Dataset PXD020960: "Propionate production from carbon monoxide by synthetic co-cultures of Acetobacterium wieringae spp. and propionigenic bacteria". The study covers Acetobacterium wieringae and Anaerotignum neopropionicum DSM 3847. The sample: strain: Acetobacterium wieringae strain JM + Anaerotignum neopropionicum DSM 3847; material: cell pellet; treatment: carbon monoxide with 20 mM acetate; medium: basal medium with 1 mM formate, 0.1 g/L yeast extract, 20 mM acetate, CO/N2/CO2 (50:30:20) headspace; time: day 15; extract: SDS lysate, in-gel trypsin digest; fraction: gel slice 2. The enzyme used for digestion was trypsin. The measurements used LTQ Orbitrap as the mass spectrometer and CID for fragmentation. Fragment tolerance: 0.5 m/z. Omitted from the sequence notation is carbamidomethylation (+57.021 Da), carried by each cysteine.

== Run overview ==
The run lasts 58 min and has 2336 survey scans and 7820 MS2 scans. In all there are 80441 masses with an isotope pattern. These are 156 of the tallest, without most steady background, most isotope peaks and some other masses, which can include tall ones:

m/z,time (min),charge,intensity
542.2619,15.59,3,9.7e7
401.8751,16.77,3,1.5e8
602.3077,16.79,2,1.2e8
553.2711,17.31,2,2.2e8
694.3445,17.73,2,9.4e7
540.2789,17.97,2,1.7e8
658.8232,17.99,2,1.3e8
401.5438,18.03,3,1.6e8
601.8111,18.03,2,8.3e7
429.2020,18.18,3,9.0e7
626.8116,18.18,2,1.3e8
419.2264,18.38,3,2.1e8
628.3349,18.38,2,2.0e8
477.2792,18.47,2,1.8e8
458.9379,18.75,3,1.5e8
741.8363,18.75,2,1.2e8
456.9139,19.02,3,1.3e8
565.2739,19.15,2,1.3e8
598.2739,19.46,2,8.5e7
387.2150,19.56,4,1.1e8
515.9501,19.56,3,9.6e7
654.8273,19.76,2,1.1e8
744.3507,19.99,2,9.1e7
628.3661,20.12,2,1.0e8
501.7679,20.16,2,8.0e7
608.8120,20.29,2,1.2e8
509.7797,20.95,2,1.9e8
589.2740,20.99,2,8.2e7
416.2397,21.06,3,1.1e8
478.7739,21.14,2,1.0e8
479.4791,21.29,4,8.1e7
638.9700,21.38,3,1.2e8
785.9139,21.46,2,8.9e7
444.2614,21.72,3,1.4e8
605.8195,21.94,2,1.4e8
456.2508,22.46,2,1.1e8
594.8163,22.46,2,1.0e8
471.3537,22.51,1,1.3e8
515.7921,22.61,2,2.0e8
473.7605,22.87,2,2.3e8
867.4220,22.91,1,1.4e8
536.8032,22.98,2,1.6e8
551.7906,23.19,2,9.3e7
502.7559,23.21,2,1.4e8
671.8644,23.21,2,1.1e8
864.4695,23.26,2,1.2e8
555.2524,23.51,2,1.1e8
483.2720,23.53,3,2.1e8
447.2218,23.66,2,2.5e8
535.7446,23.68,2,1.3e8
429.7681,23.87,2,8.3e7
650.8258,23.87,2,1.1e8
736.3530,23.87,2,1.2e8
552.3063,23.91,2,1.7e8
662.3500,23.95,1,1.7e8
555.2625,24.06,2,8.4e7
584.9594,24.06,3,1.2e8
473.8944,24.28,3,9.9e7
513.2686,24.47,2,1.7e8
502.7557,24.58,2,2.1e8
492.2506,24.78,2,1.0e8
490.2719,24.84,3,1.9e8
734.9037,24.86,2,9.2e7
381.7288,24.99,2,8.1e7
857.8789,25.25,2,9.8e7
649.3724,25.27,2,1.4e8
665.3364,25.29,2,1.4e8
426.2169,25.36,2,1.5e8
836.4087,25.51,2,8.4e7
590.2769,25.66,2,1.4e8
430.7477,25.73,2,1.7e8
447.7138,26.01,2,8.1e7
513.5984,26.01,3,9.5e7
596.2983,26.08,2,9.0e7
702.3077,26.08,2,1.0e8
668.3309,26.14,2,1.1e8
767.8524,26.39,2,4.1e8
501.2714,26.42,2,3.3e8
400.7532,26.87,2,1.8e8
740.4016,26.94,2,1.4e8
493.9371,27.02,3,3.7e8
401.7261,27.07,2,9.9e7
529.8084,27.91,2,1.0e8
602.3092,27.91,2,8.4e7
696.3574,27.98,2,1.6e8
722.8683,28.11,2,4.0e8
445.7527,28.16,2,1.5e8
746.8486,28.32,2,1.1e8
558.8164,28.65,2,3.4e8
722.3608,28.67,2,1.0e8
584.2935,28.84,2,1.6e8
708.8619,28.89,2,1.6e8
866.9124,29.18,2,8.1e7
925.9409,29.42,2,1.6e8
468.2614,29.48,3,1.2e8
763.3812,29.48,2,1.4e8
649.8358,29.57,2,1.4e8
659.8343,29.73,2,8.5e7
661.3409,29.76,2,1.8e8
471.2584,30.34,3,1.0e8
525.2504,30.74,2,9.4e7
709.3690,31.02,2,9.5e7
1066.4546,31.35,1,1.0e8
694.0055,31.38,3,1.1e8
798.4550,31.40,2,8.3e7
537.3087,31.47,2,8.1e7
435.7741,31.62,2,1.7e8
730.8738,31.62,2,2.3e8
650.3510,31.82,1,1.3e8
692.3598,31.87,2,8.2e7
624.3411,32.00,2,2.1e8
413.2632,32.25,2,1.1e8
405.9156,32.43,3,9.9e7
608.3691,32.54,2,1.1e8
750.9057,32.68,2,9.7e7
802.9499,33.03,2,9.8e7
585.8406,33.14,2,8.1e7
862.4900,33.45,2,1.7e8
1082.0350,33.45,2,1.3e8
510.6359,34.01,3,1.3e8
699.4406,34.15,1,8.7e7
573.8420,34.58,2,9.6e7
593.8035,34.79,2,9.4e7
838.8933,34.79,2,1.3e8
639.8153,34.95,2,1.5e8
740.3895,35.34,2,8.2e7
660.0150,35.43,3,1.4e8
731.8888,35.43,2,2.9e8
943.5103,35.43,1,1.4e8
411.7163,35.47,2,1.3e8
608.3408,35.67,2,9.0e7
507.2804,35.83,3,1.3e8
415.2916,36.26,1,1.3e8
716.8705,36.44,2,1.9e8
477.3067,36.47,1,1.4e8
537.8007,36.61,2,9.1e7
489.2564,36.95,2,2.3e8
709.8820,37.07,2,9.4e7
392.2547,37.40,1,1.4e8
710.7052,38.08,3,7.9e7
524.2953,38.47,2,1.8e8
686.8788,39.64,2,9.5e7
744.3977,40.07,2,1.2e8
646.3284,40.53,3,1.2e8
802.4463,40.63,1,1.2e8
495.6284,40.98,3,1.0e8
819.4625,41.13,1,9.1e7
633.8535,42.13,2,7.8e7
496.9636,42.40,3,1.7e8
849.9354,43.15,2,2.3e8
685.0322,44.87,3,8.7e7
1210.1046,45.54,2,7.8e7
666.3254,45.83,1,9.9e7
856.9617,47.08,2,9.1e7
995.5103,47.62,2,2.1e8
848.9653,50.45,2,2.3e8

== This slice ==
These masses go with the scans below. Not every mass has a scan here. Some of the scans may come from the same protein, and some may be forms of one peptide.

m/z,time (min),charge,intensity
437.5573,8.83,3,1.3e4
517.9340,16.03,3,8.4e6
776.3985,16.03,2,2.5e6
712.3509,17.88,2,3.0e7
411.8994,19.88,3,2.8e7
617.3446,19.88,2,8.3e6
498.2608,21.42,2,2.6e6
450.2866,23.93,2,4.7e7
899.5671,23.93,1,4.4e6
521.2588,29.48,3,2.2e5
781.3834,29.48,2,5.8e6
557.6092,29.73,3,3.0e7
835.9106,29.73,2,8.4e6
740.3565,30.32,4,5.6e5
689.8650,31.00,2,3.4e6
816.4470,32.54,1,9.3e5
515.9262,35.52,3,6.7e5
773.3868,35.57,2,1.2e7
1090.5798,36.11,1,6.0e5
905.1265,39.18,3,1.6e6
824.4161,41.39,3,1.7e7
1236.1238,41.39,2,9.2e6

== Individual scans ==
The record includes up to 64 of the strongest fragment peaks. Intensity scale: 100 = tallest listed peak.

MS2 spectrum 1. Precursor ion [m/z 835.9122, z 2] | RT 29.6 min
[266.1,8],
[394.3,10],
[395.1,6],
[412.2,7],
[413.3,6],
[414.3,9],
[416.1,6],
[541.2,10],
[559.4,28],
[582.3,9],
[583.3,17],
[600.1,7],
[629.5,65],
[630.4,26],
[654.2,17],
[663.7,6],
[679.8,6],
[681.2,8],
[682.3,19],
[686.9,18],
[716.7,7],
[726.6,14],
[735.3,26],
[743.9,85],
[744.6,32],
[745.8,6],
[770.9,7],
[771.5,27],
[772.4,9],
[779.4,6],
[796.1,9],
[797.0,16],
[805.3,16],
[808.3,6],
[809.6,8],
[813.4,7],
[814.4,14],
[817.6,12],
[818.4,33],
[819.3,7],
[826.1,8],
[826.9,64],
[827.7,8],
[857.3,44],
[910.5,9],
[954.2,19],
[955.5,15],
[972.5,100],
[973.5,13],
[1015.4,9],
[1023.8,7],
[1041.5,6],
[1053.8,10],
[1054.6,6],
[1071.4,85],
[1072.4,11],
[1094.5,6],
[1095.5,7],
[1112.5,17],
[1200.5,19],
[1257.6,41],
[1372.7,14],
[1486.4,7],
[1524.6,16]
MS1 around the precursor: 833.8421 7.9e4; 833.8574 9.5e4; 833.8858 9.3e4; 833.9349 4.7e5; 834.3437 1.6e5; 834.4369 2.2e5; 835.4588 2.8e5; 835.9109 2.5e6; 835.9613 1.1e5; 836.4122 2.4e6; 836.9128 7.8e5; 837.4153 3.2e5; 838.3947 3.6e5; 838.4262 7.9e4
Fragment assignments: 266.1: y2-H2O | 394.3: y3-H2O | 412.2: y3 | 414.3: b4 | 541.2: y4-H2O | 559.4: y4 | 582.3: b6-H2O | 583.3: b6-NH3 | 600.1: b6 | 629.5: y11(2+) | 681.2: b7-H2O | 682.3: b7-NH3 | 686.9: y12(2+) | 743.9: y13(2+) | 814.4: b8 | 826.9: parent-H2O(2+) | 857.3: y7 | 910.5: b9-NH3 | 955.5: y8-NH3 | 972.5: y8 | 973.5: y8 13C | 1041.5: b10 | 1071.4: y9 | 1072.4: y9 13C | 1094.5: b11-H2O | 1095.5: b11-NH3 | 1112.5: b11 | 1200.5: y10 | 1257.6: y11 | 1372.7: y12 | 1524.6: b14
Potential peptides:
1) ALNDGEVDLNAFQHK | 99%
From: D-methionine-binding lipoprotein MetQ (metQ, A0A136WEB0, Anaerotignum neopropionicum)

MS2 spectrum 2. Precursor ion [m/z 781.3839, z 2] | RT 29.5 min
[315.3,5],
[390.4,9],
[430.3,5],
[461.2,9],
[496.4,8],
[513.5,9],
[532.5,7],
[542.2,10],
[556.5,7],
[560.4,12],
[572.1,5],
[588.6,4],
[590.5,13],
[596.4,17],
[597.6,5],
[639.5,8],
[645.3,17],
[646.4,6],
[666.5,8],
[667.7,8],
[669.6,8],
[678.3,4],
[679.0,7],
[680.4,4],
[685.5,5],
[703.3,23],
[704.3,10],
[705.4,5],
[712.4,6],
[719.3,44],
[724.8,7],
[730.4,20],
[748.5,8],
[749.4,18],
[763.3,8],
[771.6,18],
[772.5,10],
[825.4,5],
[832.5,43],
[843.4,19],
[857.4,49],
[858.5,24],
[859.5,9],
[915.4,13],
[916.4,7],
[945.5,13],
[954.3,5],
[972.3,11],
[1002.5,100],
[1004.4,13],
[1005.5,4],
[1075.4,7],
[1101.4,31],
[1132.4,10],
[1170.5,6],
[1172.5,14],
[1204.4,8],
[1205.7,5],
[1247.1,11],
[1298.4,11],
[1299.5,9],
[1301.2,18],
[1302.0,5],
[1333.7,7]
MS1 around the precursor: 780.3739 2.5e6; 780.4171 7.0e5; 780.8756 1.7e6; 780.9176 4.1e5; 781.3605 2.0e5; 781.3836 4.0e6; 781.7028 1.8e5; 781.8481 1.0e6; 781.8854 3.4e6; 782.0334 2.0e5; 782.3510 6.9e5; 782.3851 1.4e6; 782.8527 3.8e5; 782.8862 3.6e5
Fragment assignments: 315.3: y3 | 390.4: b3 | 430.3: y4 | 461.2: b4 | 542.2: b5-H2O | 560.4: b5 | 572.1: y5-H2O | 712.4: b7-H2O | 719.3: y6 | 724.8: y13(2+) | 730.4: b7 | 825.4: b8-H2O | 832.5: y7 | 843.4: b8 | 945.5: y8 | 954.3: b9-H2O | 972.3: b9 | 1002.5: y9 | 1101.4: y10 | 1132.4: b10 | 1172.5: y11
Potential peptides:
1) LM[Oxidation]EAVGLIECDPAK | 99%
From: D-methionine-binding lipoprotein MetQ (metQ, A0A136WEB0, Anaerotignum neopropionicum)

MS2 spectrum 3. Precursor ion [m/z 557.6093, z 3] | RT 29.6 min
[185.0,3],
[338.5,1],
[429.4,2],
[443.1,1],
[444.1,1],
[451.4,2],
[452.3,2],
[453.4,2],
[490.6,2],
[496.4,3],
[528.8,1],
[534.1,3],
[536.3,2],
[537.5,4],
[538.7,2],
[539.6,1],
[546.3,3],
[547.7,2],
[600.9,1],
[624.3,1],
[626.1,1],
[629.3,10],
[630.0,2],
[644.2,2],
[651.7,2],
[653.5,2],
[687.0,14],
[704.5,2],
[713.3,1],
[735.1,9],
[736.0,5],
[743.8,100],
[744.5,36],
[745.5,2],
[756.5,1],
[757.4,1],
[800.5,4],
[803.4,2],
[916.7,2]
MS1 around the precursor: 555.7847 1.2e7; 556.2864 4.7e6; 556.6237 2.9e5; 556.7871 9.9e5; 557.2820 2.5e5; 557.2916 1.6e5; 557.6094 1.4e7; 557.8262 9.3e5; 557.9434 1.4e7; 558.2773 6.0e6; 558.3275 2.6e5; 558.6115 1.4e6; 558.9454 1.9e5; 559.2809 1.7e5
The same neutral mass as scan 1, at another charge and at about the same time. Recurring here: that scan's y11(2+), y12(2+) and y13(2+).
Fragment assignments: 185.0: b2 | 496.4: y13(3+) | 534.1: y14(3+) | 547.7: b11-H2O(2+) | 629.3: y11(2+) | 687.0: y12(2+) | 735.1: y13-H2O(2+) or y13-NH3(2+) | 743.8: y13(2+) | 800.5: y14(2+)
Potential peptides:
1) ALNDGEVDLNAFQHK | 99%
From: D-methionine-binding lipoprotein MetQ (metQ, A0A136WEB0, Anaerotignum neopropionicum)

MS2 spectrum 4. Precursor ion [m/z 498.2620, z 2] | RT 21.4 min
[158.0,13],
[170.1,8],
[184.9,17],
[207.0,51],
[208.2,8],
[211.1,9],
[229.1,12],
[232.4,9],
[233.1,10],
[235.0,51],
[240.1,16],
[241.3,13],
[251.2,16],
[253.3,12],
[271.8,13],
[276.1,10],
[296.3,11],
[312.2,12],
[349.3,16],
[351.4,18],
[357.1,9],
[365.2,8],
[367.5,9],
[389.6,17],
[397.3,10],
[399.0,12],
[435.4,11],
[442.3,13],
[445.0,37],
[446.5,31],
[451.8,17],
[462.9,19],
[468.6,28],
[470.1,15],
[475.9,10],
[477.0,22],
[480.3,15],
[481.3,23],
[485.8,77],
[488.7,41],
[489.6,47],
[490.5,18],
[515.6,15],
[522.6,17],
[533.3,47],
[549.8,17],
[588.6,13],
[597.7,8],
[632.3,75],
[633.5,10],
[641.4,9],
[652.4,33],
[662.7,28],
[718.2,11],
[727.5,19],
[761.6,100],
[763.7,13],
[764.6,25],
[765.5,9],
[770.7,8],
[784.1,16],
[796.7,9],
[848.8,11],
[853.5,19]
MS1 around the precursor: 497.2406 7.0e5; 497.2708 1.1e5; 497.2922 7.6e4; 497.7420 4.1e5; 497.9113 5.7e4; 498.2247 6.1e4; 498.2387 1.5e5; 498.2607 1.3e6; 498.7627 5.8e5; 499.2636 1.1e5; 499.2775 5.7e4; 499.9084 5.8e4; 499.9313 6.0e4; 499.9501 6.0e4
Fragment assignments: 158.0: y1-NH3 | 207.0: a2 | 235.0: b2 | 276.1: y2 | 446.5: y4 | 489.6: parent-H2O(2+) | 533.3: y5 | 632.3: y6 | 761.6: y7
Potential peptides:
1) AYEVSGLTR | 99%
From: R-phenyllactate dehydratase activator (fldI, A0A136WE49, Anaerotignum neopropionicum)

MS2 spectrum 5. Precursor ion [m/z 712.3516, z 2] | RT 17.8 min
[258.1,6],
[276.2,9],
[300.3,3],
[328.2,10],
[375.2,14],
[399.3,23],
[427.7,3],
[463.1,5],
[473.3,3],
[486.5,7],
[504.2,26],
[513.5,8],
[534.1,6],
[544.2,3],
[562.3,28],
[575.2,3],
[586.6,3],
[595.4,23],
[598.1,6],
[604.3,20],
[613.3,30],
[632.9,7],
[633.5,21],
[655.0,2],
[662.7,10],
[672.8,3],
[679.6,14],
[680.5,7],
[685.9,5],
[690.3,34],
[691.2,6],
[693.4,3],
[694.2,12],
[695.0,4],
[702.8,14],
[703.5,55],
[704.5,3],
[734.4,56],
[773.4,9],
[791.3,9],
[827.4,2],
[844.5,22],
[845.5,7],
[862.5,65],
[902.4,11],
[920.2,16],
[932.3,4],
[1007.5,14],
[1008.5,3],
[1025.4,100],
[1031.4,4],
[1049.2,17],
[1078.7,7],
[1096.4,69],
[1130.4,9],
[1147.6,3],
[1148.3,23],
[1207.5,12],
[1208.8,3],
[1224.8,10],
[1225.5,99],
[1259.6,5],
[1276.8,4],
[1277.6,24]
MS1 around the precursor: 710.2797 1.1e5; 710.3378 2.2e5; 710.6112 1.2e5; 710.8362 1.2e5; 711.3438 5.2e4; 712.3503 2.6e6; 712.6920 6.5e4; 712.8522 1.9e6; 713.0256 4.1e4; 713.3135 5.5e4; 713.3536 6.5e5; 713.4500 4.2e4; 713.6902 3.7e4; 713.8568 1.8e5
Fragment assignments: 258.1: y2-H2O | 276.2: y2 | 300.3: a3 | 328.2: b3 | 375.2: y3 | 399.3: b4 | 504.2: y4 | 544.2: b5-H2O | 562.3: b5 | 604.3: y10-H2O(2+) | 613.3: y10(2+) | 662.7: y11(2+) | 690.3: b6 | 691.2: b6 13C | 703.5: parent-H2O(2+) | 734.4: y6 | 773.4: b7-H2O | 791.3: b7 | 862.5: y7 | 902.4: b8-H2O | 1007.5: y8-H2O | 1025.4: y8 | 1031.4: b9-H2O | 1096.4: y9 | 1207.5: y10-H2O | 1225.5: y10 | 1259.6: b11-H2O | 1277.6: b11
Potential peptides:
1) VVEAYQTEEVEK | 99%
From: D-methionine-binding lipoprotein MetQ (metQ, A0A136WEB0, Anaerotignum neopropionicum)

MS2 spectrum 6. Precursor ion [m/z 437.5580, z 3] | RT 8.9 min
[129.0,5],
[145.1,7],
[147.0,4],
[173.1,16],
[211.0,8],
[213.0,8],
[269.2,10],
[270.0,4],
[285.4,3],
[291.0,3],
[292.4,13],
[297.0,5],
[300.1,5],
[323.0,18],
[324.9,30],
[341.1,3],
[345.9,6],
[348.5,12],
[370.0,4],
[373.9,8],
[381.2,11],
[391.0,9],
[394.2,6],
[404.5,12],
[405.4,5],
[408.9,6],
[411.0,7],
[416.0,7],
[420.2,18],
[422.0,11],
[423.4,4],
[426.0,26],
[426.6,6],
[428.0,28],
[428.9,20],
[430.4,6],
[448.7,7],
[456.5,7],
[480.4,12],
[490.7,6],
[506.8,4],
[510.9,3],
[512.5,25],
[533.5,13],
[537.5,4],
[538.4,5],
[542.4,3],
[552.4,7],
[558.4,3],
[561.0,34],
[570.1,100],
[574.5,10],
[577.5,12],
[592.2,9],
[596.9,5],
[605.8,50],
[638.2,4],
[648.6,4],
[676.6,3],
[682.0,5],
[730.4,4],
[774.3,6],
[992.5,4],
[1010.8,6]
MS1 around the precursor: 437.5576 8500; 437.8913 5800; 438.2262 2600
Fragment assignments: 145.1: a2 | 147.0: y1 | 173.1: b2 | 269.2: y4(2+) | 323.0: b6(2+) | 324.9: y5-H2O(2+) | 391.0: y6(2+) | 420.2: y3-H2O | 512.5: y8(2+) | 537.5: y4 | 561.0: y9-H2O(2+) | 570.1: y9(2+) | 605.8: y10(2+) | 774.3: b7
Potential peptides:
1) TADKDNEVYKK | 99%
From: D-methionine-binding lipoprotein MetQ (metQ, A0A136WEB0, Anaerotignum neopropionicum)

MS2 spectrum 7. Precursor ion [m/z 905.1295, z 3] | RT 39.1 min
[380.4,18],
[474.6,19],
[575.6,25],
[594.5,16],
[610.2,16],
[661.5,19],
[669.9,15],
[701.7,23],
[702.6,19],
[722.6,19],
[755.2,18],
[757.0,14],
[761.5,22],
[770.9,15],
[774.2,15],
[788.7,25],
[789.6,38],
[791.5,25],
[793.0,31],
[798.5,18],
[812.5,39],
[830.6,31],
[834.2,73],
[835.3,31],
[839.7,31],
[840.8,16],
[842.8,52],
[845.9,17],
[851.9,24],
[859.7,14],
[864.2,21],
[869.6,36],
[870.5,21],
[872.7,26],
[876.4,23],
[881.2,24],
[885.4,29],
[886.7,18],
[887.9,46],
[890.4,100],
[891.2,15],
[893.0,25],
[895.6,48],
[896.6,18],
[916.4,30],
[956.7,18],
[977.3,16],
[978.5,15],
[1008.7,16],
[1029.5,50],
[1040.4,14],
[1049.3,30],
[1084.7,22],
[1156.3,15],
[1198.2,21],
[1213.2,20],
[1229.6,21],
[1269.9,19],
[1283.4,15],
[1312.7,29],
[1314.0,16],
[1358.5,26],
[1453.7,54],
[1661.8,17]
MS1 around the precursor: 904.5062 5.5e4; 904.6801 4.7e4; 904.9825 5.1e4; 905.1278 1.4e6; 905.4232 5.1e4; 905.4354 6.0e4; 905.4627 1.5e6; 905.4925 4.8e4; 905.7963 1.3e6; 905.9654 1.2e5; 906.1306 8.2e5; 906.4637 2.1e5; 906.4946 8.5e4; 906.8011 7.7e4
Fragment assignments: 701.7: b13(2+) | 791.5: y16-H2O(2+) | 798.5: b15-H2O(2+) | 834.2: b16-H2O(2+) | 842.8: b16(2+) | 890.4: b17-H2O(2+) | 916.4: y9 | 1029.5: y10 | 1049.3: b20(2+) | 1156.3: b22(2+) | 1213.2: b23(2+) | 1229.6: b11 | 1312.7: y13
Potential peptides:
1) NKISSVEDIQDGDVIAIPSDLTNGGR | 90%
From: D-methionine-binding lipoprotein MetQ (metQ, A0A136WEB0, Anaerotignum neopropionicum)

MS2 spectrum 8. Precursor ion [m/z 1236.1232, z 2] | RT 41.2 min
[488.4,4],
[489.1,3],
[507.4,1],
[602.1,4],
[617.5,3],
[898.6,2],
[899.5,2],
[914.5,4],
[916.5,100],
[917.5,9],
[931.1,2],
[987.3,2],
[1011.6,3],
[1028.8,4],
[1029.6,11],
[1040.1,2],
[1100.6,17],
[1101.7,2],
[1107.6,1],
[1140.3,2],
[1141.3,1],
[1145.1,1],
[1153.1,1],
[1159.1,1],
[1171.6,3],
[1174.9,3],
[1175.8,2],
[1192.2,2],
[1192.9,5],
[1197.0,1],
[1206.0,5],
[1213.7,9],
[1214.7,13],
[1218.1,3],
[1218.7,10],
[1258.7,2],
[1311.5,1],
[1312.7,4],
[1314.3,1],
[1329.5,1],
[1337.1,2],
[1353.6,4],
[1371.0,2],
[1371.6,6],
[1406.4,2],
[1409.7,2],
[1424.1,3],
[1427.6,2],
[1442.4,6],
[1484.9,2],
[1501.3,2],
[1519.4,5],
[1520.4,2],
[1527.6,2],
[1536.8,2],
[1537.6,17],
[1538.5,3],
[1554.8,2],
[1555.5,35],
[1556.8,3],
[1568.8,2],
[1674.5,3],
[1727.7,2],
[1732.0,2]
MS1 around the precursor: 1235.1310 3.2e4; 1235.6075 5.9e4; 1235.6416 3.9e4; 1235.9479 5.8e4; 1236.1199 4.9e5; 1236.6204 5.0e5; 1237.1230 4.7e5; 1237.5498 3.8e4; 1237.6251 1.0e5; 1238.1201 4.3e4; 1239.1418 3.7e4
Compared with scan 7, the neutral mass is about 242.13 Da lighter. The peaks in common include that scan's y9, y10 and y13.
Fragment assignments: 488.4: a5 | 617.5: y6 | 899.5: y9-NH3 | 916.5: y9 | 917.5: y9 13C | 1011.6: y10-H2O | 1029.6: y10 | 1100.6: y11 | 1101.7: y11 13C | 1213.7: y12 | 1312.7: y13 | 1353.6: b13-H2O | 1371.6: b13 | 1427.6: y14 | 1484.9: y15 | 1537.6: b15-H2O | 1538.5: b15-H2O 13C | 1555.5: b15 | 1727.7: y17
Potential peptides:
1) ISSVEDIQDGDVIAIPSDLTNGGR | 90%
From: D-methionine-binding lipoprotein MetQ (metQ, A0A136WEB0, Anaerotignum neopropionicum)

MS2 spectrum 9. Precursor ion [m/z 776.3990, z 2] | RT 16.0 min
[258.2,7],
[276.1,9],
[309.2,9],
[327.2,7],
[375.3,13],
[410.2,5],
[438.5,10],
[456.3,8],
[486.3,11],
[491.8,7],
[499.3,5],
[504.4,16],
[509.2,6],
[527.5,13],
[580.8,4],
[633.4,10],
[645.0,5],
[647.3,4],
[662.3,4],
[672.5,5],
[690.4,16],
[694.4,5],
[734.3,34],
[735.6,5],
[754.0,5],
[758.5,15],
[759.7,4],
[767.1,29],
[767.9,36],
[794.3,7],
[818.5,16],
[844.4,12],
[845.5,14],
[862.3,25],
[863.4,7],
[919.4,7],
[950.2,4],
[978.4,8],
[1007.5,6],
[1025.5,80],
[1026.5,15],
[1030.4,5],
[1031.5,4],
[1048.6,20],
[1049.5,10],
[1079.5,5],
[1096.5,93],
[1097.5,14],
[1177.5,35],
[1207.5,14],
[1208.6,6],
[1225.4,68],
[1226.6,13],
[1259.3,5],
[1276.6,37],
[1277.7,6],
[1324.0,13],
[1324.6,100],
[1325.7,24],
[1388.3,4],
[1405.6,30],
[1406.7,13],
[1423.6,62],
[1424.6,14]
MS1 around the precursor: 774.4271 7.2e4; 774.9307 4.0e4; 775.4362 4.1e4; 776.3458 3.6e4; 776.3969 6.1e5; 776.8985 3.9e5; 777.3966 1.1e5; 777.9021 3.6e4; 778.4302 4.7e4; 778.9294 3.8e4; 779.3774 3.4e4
Compared with scan 5, this peptide measures about 128.09 Da heavier. Shared peaks include that scan's y2, y3, y6, y7, y8, y9 and y10. Shifted by that mass: scan 5's b3 to 456.3 (b4 here), b4 to 527.5 (b5 here), b5 to 690.4 (b6 here), b6 to 818.5 (b7 here), b7 to 919.4 (b8 here).
Fragment assignments: 258.2: y2-H2O | 276.1: y2 | 309.2: b3-H2O | 327.2: b3 | 375.3: y3 | 456.3: b4 | 486.3: y4-H2O | 499.3: a5 | 504.4: y4 or y8-H2O(2+) | 509.2: b5-H2O | 527.5: b5 | 633.4: y5 | 662.3: a6 | 672.5: b6-H2O | 690.4: b6 | 734.3: y6 | 767.1: parent-H2O(2+) | 818.5: b7 | 844.4: y7-H2O | 862.3: y7 | 863.4: y7 13C | 919.4: b8 | 1007.5: y8-H2O | 1025.5: y8 | 1026.5: y8 13C | 1030.4: b9-H2O | 1048.6: b9 | 1049.5: b9 13C | 1079.5: y9-NH3 | 1096.5: y9 | 1097.5: y9 13C | 1177.5: b10 | 1207.5: y10-H2O | 1208.6: y10-H2O 13C | 1225.4: y10 | 1276.6: b11 | 1277.7: b11 13C | 1324.6: y11 | 1325.7: y11 13C | 1405.6: b12 | 1423.6: y12 | 1424.6: y12 13C
Potential peptides:
1) KVVEAYQTEEVEK | 99%
From: D-methionine-binding lipoprotein MetQ (metQ, A0A136WEB0, Anaerotignum neopropionicum)

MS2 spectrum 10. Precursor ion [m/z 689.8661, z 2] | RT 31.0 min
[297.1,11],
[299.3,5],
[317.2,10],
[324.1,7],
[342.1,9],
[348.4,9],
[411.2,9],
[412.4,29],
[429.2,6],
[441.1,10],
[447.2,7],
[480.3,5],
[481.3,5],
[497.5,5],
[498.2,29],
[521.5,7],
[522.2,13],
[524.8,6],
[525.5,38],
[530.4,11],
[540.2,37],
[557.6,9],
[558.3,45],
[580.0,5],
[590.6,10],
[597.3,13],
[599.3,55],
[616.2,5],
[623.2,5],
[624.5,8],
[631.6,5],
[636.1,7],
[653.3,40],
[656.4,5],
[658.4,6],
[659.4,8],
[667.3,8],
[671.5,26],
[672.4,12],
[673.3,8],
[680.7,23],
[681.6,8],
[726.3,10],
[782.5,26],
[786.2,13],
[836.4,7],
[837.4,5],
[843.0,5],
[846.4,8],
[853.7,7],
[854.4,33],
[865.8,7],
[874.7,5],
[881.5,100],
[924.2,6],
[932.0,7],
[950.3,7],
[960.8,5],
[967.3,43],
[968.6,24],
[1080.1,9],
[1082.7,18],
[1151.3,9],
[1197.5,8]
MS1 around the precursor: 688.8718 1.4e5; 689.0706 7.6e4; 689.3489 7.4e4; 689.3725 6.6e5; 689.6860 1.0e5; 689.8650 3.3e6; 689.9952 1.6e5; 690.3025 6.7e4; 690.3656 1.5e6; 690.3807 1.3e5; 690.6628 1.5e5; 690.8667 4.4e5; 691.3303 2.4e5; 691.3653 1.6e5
Fragment assignments: none made
Potential peptides: no reliable match

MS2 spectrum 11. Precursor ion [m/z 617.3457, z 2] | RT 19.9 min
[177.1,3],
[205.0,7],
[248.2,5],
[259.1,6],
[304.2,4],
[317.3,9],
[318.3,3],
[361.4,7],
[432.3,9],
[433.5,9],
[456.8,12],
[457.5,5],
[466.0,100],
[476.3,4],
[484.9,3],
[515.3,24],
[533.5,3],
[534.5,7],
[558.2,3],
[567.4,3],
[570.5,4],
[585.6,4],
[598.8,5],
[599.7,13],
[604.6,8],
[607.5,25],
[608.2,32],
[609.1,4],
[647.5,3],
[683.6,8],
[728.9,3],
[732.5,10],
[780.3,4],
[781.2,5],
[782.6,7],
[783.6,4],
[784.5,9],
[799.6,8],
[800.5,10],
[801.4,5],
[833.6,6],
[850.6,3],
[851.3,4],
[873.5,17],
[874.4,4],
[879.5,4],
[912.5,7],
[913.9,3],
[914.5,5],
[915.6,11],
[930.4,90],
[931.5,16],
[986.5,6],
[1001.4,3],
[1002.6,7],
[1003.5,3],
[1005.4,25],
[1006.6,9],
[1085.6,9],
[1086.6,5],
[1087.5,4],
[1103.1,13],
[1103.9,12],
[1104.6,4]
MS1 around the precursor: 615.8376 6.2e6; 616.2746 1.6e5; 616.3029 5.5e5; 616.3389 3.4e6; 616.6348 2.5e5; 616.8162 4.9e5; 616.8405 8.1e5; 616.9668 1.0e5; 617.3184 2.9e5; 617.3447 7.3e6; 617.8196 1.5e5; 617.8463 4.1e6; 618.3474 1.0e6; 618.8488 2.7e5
Fragment assignments: 177.1: a2 | 205.0: b2 | 248.2: y2 | 304.2: b3 | 361.4: y3 | 456.8: y8-H2O(2+) | 466.0: y8(2+) | 476.3: y4 | 515.3: y9(2+) | 608.2: parent-H2O(2+) | 732.5: y6 | 833.6: y7 | 873.5: b8 | 874.4: b8 13C | 912.5: y8-H2O | 930.4: y8 | 931.5: y8 13C | 986.5: b9
Potential peptides:
1) GFVPTKQDITK | 99%
From: D-methionine-binding lipoprotein MetQ (metQ, A0A136WEB0, Anaerotignum neopropionicum)

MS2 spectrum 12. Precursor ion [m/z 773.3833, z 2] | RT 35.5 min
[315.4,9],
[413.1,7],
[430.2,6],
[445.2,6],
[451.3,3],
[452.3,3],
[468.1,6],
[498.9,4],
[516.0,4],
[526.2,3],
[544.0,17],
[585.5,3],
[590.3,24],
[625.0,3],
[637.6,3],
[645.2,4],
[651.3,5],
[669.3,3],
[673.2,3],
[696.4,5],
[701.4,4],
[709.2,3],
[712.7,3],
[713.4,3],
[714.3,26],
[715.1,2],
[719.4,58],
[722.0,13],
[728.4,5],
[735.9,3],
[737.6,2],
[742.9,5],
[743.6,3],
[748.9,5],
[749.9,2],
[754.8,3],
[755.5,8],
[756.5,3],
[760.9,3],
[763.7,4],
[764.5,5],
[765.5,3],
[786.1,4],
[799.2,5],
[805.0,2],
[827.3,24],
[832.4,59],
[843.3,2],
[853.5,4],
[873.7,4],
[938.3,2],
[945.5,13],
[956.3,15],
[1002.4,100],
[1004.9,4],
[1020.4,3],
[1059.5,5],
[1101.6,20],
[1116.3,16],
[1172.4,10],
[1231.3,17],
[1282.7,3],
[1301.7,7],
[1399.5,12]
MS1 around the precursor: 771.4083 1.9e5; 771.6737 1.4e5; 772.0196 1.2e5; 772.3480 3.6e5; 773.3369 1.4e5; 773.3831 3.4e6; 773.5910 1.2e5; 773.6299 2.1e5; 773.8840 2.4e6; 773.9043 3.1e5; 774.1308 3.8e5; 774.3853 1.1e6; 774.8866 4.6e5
Relative to scan 2, the neutral mass is about 16.00 Da lighter. Shared peaks include that scan's y3, y4, y6, y7, y8, y9, y10 and y11. Shifted by that mass: that scan's b4 to 445.2, b5 to 544.0, b7 to 714.3, b8 to 827.3, b9 to 956.3.
Fragment assignments: 315.4: y3 | 413.1: y4-NH3 | 430.2: y4 | 445.2: b4 | 526.2: b5-H2O | 544.0: b5 | 590.3: y5 | 651.3: y12(2+) | 696.4: b7-H2O | 714.3: b7 | 719.4: y6 | 827.3: b8 | 832.4: y7 | 938.3: b9-H2O | 945.5: y8 | 956.3: b9 | 1002.4: y9 | 1101.6: y10 | 1116.3: b10 | 1172.4: y11 | 1231.3: b11 | 1301.7: y12 | 1399.5: b13
Potential peptides:
1) LMEAVGLIECDPAK | 99%
From: D-methionine-binding lipoprotein MetQ (metQ, A0A136WEB0, Anaerotignum neopropionicum)

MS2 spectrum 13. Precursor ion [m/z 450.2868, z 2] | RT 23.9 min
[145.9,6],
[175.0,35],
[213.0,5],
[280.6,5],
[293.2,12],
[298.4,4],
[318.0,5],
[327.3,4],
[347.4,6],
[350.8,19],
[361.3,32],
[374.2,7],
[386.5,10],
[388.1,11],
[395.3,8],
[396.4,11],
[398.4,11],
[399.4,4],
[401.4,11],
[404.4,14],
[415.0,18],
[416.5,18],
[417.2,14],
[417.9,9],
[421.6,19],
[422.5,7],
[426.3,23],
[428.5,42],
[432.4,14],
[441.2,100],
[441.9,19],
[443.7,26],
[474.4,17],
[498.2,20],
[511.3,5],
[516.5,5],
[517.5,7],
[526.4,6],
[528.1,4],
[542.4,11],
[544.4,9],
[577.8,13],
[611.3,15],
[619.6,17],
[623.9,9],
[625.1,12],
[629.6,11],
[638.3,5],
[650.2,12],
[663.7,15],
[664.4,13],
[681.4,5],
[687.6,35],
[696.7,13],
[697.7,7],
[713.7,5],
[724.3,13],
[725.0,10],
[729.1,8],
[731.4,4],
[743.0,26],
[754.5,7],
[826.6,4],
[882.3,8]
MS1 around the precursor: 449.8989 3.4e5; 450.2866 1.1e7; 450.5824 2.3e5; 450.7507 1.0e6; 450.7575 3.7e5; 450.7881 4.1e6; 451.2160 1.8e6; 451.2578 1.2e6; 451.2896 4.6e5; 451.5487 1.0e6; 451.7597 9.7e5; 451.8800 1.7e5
Fragment assignments: 175.0: y1 | 327.3: b3 | 361.3: y3 | 426.3: b4 | 441.2: parent-H2O(2+) | 474.4: y4 | 687.6: y6
Potential peptides:
1) LVNVIVSR | 95%
From: D-methionine-binding lipoprotein MetQ (metQ, A0A136WEB0, Anaerotignum neopropionicum)

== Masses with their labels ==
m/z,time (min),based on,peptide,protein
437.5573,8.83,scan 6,TADKDNEVYKK,metQ
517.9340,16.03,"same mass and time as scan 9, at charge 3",KVVEAYQTEEVEK,metQ
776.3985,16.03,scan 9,KVVEAYQTEEVEK,metQ
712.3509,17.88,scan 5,VVEAYQTEEVEK,metQ
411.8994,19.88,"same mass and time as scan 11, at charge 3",GFVPTKQDITK,metQ
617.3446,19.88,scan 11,GFVPTKQDITK,metQ
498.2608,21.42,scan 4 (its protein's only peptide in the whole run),AYEVSGLTR,fldI (rests on one peptide)
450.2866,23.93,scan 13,LVNVIVSR,metQ
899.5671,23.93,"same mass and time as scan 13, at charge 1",LVNVIVSR,metQ
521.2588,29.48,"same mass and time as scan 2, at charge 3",LM[Oxidation]EAVGLIECDPAK,metQ
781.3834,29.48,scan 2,LM[Oxidation]EAVGLIECDPAK,metQ
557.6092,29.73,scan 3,ALNDGEVDLNAFQHK,metQ
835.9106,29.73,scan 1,ALNDGEVDLNAFQHK,metQ
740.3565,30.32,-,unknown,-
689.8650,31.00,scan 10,unknown,-
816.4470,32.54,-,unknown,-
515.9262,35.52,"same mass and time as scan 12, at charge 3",LMEAVGLIECDPAK,metQ
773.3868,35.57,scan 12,LMEAVGLIECDPAK,metQ
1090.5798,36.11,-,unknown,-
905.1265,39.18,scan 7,NKISSVEDIQDGDVIAIPSDLTNGGR,metQ
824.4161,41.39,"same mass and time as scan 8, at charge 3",ISSVEDIQDGDVIAIPSDLTNGGR,metQ
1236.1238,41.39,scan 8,ISSVEDIQDGDVIAIPSDLTNGGR,metQ

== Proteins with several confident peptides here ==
- Scans 1, 2, 3, 5, 6, 7, 8, 9, 11, 12 and 13: 9 peptides of D-methionine-binding lipoprotein MetQ (metQ, A0A136WEB0, Anaerotignum neopropionicum). These scans cover residues 87-101, 133-158, 162-186 and 246-276 of its 292 residues.